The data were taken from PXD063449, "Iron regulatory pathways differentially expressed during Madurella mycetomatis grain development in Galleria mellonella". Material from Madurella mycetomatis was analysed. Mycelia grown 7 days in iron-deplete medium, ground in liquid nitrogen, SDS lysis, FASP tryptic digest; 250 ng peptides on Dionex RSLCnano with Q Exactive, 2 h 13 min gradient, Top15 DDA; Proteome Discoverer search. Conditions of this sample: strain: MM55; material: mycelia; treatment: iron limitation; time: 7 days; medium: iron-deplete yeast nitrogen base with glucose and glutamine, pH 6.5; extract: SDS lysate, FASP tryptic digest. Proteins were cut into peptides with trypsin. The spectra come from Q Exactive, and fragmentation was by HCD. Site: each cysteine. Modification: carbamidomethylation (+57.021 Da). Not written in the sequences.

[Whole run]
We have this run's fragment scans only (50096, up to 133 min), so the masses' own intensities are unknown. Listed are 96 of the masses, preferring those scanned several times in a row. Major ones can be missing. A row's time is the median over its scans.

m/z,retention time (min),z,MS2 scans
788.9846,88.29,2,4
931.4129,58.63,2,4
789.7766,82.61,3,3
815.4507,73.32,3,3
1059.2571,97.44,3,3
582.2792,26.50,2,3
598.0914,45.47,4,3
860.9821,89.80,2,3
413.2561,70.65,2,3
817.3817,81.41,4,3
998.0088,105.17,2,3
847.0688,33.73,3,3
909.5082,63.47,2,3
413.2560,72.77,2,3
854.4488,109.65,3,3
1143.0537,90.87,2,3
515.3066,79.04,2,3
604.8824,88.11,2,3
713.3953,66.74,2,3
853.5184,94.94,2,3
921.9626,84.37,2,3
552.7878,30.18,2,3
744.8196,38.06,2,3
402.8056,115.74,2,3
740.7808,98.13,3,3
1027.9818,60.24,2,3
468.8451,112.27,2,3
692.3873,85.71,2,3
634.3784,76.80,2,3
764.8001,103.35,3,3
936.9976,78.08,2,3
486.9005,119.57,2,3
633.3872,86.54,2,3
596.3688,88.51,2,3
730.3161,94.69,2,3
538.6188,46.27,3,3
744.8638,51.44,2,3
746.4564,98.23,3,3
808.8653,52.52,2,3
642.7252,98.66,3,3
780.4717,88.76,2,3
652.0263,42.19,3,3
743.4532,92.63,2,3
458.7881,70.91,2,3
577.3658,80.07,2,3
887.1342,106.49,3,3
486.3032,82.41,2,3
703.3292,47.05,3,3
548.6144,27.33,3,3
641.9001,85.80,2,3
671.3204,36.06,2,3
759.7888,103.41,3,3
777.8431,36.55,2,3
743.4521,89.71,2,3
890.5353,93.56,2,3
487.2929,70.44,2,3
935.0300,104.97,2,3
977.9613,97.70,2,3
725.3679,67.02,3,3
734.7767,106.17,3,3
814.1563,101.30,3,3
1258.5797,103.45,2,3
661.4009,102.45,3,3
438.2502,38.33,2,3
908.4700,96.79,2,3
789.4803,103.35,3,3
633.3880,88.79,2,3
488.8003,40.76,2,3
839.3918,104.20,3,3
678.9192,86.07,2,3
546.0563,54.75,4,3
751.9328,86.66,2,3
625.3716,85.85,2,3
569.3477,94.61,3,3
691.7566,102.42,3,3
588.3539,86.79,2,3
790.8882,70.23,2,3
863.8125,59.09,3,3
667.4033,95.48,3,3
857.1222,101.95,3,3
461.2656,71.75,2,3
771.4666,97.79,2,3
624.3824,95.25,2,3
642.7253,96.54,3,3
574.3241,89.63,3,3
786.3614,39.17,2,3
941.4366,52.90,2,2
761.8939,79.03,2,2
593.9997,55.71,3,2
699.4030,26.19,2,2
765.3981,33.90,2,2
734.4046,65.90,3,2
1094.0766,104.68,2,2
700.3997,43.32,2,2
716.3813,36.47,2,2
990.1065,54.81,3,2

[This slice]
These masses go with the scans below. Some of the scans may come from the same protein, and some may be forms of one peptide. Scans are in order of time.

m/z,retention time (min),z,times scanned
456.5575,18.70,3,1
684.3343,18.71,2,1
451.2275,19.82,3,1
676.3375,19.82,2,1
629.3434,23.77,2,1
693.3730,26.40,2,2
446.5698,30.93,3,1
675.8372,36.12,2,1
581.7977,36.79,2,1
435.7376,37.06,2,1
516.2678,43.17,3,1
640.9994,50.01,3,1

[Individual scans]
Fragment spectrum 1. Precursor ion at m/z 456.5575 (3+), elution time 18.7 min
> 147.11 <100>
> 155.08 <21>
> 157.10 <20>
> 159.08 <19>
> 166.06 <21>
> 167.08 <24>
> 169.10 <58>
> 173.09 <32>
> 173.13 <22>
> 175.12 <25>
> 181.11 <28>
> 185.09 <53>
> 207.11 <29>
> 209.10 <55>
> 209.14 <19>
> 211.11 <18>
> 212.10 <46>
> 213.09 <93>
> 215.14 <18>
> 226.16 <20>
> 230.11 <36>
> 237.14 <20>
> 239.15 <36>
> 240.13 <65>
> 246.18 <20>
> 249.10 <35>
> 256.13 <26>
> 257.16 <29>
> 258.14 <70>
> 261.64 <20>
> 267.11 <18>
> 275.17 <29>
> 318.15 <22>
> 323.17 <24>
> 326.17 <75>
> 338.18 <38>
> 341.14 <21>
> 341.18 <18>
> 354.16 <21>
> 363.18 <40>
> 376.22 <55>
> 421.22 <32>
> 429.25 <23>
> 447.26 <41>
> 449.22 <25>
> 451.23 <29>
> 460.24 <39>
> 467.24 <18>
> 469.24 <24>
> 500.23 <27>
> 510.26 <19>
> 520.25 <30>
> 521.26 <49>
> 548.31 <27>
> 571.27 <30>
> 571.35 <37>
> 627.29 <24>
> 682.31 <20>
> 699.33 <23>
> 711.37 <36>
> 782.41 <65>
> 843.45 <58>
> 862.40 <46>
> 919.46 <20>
Proposed sequence: M(ox)TTVHAYTATQK
Confidence in the match: 0.99
Peak labels: y1 147.11, b2-CH4SO 185.09, y2-H2O 257.16, y2-NH3 258.14, y2 275.17, internal TVH 338.18, y3 376.22, y4-H2O 429.25, y4 447.26, y8-H2O^2 451.23, y8^2 460.24, y5 548.31, y6 711.37, y7 782.41, y8 919.46

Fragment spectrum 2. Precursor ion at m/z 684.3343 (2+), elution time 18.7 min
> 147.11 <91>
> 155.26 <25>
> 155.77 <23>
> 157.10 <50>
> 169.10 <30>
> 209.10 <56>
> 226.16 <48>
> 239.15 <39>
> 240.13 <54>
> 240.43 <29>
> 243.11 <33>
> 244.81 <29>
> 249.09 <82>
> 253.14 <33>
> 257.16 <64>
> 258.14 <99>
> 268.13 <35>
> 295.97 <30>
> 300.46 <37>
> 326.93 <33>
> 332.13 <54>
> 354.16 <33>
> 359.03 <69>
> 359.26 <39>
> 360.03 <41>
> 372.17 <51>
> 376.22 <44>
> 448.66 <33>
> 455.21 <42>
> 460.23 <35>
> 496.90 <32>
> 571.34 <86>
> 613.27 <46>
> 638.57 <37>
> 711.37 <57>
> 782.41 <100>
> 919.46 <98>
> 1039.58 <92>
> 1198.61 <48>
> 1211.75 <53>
Same neutral mass as scan 1, at another charge and at about the same time. Shared peaks include that scan's y1, y3, y6, y7, y8 and y8^2.
Proposed sequence: M(ox)TTVHAYTATQK
Confidence in the match: 0.99
Peak labels: y1 147.11, b2 249.09, y2-H2O 257.16, y2-NH3 258.14, b3-H2O 332.13, internal HAY 372.17, y3 376.22, y8^2 460.23, y6 711.37, y7 782.41, y8 919.46

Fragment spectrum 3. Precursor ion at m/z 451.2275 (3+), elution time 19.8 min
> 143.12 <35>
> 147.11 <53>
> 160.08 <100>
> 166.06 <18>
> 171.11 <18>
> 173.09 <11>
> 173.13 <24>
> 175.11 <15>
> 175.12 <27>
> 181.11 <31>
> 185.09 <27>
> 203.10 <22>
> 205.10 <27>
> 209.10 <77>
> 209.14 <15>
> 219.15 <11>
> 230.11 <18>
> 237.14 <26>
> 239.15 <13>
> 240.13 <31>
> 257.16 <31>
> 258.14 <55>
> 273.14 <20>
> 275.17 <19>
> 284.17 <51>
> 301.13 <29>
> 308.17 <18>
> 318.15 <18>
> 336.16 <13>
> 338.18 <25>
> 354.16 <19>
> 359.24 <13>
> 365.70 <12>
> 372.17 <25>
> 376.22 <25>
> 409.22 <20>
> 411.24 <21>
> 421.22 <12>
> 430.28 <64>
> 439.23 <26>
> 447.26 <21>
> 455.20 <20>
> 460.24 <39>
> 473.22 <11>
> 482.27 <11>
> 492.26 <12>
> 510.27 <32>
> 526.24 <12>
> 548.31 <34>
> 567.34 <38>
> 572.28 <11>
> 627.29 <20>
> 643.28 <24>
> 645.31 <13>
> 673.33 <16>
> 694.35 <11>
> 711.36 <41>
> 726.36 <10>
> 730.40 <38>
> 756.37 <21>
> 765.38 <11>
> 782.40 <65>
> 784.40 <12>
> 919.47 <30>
Compared with scan 1, the neutral mass is about 15.99 Da lighter. Shared peaks include that scan's y2, y3, y4, y5, y6, y7, y8 and y8^2.
Proposed sequence: MTTVHAYTATQK
Confidence in the match: 0.99
Peak labels: y1 147.11, a2 205.10, y2-H2O 257.16, y2-NH3 258.14, y2 275.17, internal VHA 308.17, internal TVH 338.18, internal HAY 372.17, y3 376.22, internal TVHA 409.22, internal TTVH 439.23, y4 447.26, y8^2 460.24, internal HAYT 473.22, y5 548.31, y6-NH3 694.35, y6 711.36, y7-NH3 765.38, y7 782.40, y8 919.47

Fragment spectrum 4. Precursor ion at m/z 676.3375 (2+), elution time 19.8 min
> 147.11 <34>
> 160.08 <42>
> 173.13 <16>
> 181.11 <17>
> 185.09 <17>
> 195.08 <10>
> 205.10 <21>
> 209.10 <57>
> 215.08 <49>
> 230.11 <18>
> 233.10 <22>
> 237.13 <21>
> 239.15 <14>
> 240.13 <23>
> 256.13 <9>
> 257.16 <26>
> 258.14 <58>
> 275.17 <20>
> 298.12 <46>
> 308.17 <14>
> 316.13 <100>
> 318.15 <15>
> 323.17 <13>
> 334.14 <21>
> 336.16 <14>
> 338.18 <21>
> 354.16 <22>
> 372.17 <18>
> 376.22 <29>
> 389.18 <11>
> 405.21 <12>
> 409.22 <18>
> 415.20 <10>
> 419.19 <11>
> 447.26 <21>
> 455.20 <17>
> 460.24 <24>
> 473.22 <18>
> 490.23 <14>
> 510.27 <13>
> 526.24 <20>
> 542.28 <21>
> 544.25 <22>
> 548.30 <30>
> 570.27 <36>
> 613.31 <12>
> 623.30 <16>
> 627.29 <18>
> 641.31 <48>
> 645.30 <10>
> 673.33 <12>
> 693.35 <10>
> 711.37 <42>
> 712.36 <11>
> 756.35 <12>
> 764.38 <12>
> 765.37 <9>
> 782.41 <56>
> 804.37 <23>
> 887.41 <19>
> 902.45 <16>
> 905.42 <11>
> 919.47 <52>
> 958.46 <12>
Same neutral mass as scan 3, in a different charge state and at about the same time. Shared peaks include that scan's y2, y3, y4, y5, y6, y7, y8 and y8^2.
Proposed sequence: MTTVHAYTATQK
Confidence in the match: 0.99
Peak labels: y1 147.11, internal HA-CO 181.11, a2 205.10, internal HA 209.10, b2-H2O 215.08, internal TQ 230.11, b2 233.10, internal VH 237.13, y2-H2O 257.16, y2-NH3 258.14, y2 275.17, internal VHA 308.17, b3-H2O 316.13, b3 334.14, internal TVH 338.18, internal HAY 372.17, y3 376.22, internal TVHA 409.22, b4-H2O 415.20, y4 447.26, y8^2 460.24, internal HAYT 473.22, a5 542.28, y5 548.30, b5 570.27, a6 613.31, b6-H2O 623.30, b6 641.31, y6-H2O 693.35, y6 711.37, y7-NH3 765.37, y7 782.41, b7 804.37, b8-H2O 887.41, b8 905.42, y8 919.47

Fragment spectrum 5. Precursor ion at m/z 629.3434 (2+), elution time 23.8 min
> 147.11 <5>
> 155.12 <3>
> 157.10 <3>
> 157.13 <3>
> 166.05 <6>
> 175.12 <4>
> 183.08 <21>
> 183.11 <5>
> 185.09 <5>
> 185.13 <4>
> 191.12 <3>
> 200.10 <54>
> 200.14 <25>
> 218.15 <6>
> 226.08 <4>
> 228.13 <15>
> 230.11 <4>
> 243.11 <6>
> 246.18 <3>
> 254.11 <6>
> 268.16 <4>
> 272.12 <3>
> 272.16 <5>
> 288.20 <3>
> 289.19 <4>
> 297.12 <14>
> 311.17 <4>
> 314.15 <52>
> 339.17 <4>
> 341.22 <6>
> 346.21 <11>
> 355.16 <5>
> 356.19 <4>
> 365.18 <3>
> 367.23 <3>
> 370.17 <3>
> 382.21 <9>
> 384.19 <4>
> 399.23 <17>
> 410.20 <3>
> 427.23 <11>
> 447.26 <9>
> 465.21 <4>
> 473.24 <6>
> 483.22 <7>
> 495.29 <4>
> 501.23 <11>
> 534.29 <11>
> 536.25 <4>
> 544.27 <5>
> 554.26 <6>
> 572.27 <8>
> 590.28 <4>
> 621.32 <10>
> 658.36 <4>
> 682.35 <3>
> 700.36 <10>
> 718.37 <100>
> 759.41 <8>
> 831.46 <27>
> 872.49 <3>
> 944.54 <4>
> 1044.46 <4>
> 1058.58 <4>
Proposed sequence: AQNIIPSSTGAAK
Confidence in the match: 0.99
Peak labels: y1 147.11, internal PS-CO 157.10, b2-NH3 183.08, internal PS 185.09, b2 200.10, y2-H2O 200.14, y2 218.15, internal NI 228.13, internal TGA 230.11, internal QN 243.11, internal PSS-H2O 254.11, internal PSS 272.12, y3-NH3 272.16, y3 289.19, b3-NH3 297.12, b3 314.15, internal NII 341.22, y4 346.21, internal QNI 356.19, a4 399.23, b4-NH3 410.20, b4 427.23, y5 447.26, internal PSSTGA 501.23, y6 534.29, y7 621.32, y8-H2O 700.36, y8 718.37, y9 831.46, y10 944.54, y11 1058.58

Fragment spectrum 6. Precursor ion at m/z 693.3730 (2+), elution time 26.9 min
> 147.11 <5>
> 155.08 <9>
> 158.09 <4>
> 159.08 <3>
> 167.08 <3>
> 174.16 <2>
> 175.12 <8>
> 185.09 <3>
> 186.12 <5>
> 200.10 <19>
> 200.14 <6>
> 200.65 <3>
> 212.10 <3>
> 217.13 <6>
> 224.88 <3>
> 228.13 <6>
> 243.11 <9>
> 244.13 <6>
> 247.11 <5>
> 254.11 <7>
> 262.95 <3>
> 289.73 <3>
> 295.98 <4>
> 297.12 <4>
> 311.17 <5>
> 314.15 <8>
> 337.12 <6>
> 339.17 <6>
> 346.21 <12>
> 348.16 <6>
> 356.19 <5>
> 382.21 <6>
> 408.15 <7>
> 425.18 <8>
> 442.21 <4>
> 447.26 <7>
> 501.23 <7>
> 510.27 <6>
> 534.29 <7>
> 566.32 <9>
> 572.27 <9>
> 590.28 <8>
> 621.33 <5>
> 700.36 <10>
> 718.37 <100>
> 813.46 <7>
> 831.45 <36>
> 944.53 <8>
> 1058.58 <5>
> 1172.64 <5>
Against scan 5, the neutral mass is about 128.06 Da heavier. Recurring here: that scan's y4, y5, y6, y7, y8, y9, y10 and y11. Shifted by that mass: that scan's b3 to 442.21 (b5 here).
Proposed sequence: GAAQNIIPSSTGAAK
Confidence in the match: 0.99
Peak labels: y1 147.11, internal TG 159.08, internal PS-H2O 167.08, internal PS 185.09, b3 200.10, y2-H2O 200.14, internal NI 228.13, internal QN 243.11, internal AQN 314.15, y4 346.21, internal QNI 356.19, b5-NH3 425.18, b5 442.21, y5 447.26, internal PSSTGA 501.23, y6 534.29, y7 621.33, y8-H2O 700.36, y8 718.37, y9-H2O 813.46, y9 831.45, y10 944.53, y11 1058.58

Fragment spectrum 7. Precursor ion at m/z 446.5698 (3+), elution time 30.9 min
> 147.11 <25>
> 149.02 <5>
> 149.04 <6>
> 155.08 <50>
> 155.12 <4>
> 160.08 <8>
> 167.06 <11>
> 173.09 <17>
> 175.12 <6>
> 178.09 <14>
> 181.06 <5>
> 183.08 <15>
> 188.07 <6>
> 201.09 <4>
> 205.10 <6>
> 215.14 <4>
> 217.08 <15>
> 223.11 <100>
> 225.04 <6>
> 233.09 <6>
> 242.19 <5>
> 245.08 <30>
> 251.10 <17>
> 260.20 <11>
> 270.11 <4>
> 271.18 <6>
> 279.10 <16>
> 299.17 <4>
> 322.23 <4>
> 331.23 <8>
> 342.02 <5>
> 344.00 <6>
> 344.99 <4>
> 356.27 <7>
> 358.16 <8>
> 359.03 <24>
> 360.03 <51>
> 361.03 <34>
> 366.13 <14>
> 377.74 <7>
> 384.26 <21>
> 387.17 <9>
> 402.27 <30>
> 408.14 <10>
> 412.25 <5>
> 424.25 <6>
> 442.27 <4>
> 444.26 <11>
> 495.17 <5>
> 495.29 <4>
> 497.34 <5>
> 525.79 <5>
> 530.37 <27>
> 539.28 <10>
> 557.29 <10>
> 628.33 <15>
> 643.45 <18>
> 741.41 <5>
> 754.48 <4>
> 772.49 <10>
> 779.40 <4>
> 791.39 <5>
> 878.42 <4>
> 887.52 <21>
Proposed sequence: EASYDEIKAAIK
Confidence in the match: 0.99
Peak labels: y1 147.11, a2 173.09, b2-H2O 183.08, b2 201.09, y2-H2O 242.19, y2 260.20, b3-H2O 270.11, internal KAA 271.18, y6^2 322.23, y3 331.23, internal DEI 358.16, internal SYD 366.13, y7-H2O^2 377.74, y4-H2O 384.26, y4 402.27, internal YDE 408.14, internal EIKA 442.27, y8^2 444.26, internal SYDE 495.17, y9^2 525.79, y5 530.37, y6 643.45, y7-H2O 754.48, y7 772.49, y8 887.52

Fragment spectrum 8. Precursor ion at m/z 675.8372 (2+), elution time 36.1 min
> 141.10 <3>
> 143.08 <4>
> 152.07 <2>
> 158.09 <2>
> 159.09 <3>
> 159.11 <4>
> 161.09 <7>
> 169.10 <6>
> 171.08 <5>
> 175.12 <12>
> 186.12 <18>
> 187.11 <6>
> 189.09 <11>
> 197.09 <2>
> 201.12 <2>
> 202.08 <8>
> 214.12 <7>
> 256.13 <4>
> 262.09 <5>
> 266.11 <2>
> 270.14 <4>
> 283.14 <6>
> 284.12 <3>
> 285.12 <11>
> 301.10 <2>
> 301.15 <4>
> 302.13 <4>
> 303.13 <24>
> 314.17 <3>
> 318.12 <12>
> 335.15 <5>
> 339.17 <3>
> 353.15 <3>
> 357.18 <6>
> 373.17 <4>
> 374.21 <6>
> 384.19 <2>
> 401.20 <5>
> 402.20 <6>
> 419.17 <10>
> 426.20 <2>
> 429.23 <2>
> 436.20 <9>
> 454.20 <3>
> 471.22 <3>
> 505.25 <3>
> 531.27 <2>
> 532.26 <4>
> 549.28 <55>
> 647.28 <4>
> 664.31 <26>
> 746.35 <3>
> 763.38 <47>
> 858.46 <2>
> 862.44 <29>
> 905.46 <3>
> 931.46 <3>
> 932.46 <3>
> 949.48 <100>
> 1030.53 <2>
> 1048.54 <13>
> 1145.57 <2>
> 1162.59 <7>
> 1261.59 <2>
Proposed sequence: TSNVSVVDLTCR
Confidence in the match: 0.99
Peak labels: y1-NH3 158.09, internal VS-CO 159.11, a2 161.09, internal VS-H2O 169.10, b2-H2O 171.08, y1 175.12, internal NV-CO 186.12, internal VS 187.11, b2 189.09, internal SN 202.08, internal NV 214.12, internal TC 262.09, internal SNV-H2O 283.14, b3-H2O 285.12, internal SNV 301.15, b3 303.13, internal VVD 314.17, y2-NH3 318.12, y2 335.15, b4-H2O 384.19, internal SVVD 401.20, b4 402.20, y3-NH3 419.17, internal VDLT 429.23, y3 436.20, b5-H2O 471.22, y4-H2O 531.27, y4-NH3 532.26, y4 549.28, y5-NH3 647.28, y5 664.31, y6-NH3 746.35, y6 763.38, y7 862.44, y8-H2O 931.46, y8-H2O isotope 932.46, y8 949.48, y9-H2O 1030.53, y9 1048.54, y10 1162.59

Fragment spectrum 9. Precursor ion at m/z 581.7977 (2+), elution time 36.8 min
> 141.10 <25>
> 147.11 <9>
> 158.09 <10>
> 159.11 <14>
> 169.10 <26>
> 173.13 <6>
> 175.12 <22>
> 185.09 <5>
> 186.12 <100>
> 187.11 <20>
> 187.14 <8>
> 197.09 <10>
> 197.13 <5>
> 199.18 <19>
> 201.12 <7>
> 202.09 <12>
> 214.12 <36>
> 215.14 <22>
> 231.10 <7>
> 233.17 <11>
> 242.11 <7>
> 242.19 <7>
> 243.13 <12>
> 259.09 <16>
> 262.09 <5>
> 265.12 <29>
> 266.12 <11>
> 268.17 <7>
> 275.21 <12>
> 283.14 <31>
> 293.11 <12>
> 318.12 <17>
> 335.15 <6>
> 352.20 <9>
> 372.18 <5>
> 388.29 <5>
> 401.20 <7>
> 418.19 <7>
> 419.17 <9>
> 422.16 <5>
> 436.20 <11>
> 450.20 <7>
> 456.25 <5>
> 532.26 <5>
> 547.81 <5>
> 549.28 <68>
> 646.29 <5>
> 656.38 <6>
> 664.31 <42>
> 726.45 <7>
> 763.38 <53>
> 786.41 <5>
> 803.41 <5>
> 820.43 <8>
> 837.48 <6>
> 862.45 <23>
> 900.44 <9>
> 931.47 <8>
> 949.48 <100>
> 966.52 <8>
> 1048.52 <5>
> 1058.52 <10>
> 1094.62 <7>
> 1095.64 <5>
Compared with scan 8, this peptide measures about 188.08 Da lighter. The peaks in common include that scan's y1, y2, y3, y4, y5, y6, y7 and y8. Moved by the same mass: that scan's b4 to 214.12 (b2 here).
Proposed sequence: NVSVVDLTCR
Confidence in the match: 0.99
Peak labels: y1-NH3 158.09, internal VS-CO 159.11, internal VS-H2O 169.10, y1 175.12, a2 186.12, internal VS 187.11, internal LT-CO 187.14, b2-NH3 197.09, internal LT-H2O 197.13, b2 214.12, internal LT 215.14, internal TC 262.09, b3-H2O 283.14, y2-NH3 318.12, y2 335.15, internal SVVD 401.20, y3-NH3 419.17, y3 436.20, y4-NH3 532.26, y4 549.28, y5 664.31, y6 763.38, y7 862.45, y8-H2O 931.47, y8 949.48

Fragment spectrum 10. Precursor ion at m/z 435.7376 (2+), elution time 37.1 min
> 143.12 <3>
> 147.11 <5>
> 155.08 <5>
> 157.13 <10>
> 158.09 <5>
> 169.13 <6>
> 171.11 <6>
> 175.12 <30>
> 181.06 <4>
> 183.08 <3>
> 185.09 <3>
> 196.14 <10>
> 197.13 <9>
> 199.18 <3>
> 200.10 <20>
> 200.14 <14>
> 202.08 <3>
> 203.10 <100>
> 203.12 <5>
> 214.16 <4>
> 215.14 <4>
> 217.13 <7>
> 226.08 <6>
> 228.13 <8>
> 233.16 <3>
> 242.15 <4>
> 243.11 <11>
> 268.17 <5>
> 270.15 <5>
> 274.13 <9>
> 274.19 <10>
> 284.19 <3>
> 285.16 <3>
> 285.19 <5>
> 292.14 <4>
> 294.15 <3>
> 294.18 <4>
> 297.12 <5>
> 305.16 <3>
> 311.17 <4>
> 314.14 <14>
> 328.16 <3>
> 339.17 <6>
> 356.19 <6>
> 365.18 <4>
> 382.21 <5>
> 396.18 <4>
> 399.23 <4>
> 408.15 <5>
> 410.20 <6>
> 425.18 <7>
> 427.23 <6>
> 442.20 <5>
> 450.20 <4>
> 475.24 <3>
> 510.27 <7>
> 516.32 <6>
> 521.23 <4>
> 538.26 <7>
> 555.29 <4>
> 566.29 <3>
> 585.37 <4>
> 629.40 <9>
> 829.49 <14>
Compared with scan 6, the neutral mass is about 515.27 Da lighter. Shared peaks include scan 6's b3 and b5. Moved by the same mass: scan 6's y8 to 203.10 (y2 here).
Proposed sequence: GAAQNIIPS
Confidence in the match: 0.98
Peak labels: y2-H2O 185.09, b3 200.10, y2 203.10, internal AQN 314.14, b4 328.16, internal QNI 356.19, b5-NH3 425.18, p-NH3^2 427.23, b5 442.20, b6-NH3 538.26, b6 555.29

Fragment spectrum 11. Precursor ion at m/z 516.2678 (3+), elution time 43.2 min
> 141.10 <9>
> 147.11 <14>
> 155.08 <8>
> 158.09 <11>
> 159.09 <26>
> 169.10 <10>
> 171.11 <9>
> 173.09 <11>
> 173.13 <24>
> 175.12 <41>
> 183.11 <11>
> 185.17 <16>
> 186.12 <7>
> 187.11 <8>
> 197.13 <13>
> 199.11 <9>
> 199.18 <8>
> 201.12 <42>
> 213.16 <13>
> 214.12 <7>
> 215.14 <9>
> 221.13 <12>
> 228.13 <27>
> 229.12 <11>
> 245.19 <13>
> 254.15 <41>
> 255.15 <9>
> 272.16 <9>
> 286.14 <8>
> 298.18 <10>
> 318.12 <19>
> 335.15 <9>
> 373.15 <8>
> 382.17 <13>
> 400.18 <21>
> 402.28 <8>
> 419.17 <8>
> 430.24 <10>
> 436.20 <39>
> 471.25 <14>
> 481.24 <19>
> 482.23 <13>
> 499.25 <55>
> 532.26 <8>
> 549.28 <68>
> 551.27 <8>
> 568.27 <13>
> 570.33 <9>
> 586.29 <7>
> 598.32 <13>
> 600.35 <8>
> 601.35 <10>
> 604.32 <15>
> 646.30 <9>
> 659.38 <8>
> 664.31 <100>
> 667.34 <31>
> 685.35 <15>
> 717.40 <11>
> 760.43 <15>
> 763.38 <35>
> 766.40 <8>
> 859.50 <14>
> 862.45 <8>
Relative to scan 8, this peptide measures about 196.12 Da heavier. Shared peaks include that scan's y1, y2, y3, y4, y5, y6 and y7. Moved by the same mass: scan 8's b3 to 499.25 (b5 here), b4 to 598.32 (b6 here).
Proposed sequence: VPTSNVSVVDLTCR
Confidence in the match: 0.99
Peak labels: y1-NH3 158.09, internal VS-H2O 169.10, internal PT-CO 171.11, y1 175.12, internal NV-CO 186.12, internal VS 187.11, b2 197.13, internal PT 199.11, internal DL-CO 201.12, internal NV 214.12, internal LT 215.14, internal DL 229.12, internal PTS 286.14, b3 298.18, y2-NH3 318.12, y2 335.15, internal PTSN 400.18, y3-NH3 419.17, y3 436.20, a5 471.25, b5-H2O 481.24, b5-NH3 482.23, b5 499.25, y4 549.28, internal PTSNVS 586.29, b6 598.32, y5-H2O 646.30, y5 664.31, b7-H2O 667.34, b7 685.35, y6 763.38, b8-H2O 766.40, y7 862.45

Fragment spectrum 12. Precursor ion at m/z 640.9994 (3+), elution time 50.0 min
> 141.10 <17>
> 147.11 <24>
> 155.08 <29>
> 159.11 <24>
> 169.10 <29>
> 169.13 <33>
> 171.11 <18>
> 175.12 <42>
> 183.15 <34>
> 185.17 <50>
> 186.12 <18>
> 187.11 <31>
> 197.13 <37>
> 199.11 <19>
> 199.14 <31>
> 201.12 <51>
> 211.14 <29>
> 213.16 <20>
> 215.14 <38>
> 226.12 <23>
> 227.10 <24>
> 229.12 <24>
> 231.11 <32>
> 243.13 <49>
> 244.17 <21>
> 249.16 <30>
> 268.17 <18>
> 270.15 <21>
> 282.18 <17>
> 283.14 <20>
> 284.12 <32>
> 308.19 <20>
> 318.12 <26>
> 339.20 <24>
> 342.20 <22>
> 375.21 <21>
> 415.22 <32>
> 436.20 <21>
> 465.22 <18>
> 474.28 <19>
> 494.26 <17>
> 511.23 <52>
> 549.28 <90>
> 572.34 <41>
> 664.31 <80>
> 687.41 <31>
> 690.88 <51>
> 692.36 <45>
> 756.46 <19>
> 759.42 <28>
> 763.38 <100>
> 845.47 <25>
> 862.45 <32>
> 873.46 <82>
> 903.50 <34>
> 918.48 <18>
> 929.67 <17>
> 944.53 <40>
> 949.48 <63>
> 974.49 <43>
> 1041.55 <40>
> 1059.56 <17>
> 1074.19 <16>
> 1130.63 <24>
Against scan 11, the neutral mass is about 374.19 Da heavier. Recurring here: scan 11's y1, y3, y4, y5, y6 and y7. Moved by the same mass: scan 11's b5 to 873.46 (b8 here), b7 to 1059.56 (b10 here).
Proposed sequence: AFRVPTSNVSVVDLTCR
Confidence in the match: 0.90
Peak labels: y1 175.12, y2-NH3 318.12, b3 375.21, y3 436.20, b4 474.28, y4 549.28, y5 664.31, b7 759.42, y6 763.38, a8 845.47, y7 862.45, b8 873.46, y8 949.48, b10-H2O 1041.55, b10 1059.56

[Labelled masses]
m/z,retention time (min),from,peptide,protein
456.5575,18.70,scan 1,M(ox)TTVHAYTATQK,Glyceraldehyde-3-phosphate dehydrogenase (G0Z838)
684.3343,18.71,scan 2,M(ox)TTVHAYTATQK,Glyceraldehyde-3-phosphate dehydrogenase (G0Z838)
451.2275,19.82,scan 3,MTTVHAYTATQK,Glyceraldehyde-3-phosphate dehydrogenase (G0Z838)
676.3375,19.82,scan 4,MTTVHAYTATQK,Glyceraldehyde-3-phosphate dehydrogenase (G0Z838)
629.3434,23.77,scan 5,AQNIIPSSTGAAK,Glyceraldehyde-3-phosphate dehydrogenase (G0Z838)
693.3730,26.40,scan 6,GAAQNIIPSSTGAAK,Glyceraldehyde-3-phosphate dehydrogenase (G0Z838)
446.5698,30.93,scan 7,EASYDEIKAAIK,Glyceraldehyde-3-phosphate dehydrogenase (G0Z838)
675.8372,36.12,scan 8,TSNVSVVDLTCR,Glyceraldehyde-3-phosphate dehydrogenase (G0Z838)
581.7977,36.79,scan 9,NVSVVDLTCR,Glyceraldehyde-3-phosphate dehydrogenase (G0Z838)
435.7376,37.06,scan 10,GAAQNIIPS,Glyceraldehyde-3-phosphate dehydrogenase (G0Z838)
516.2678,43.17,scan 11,VPTSNVSVVDLTCR,Glyceraldehyde-3-phosphate dehydrogenase (G0Z838)
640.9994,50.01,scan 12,AFRVPTSNVSVVDLTCR,Glyceraldehyde-3-phosphate dehydrogenase (G0Z838)

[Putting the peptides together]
- Scans 1, 2, 3, 4, 5, 6, 7, 8, 9, 10, 11 and 12: 9 peptides of Glyceraldehyde-3-phosphate dehydrogenase (MMYC01_202119, G0Z838). These scans cover residues 174-185, 200-214, 231-247 and 251-262 of its 337 residues.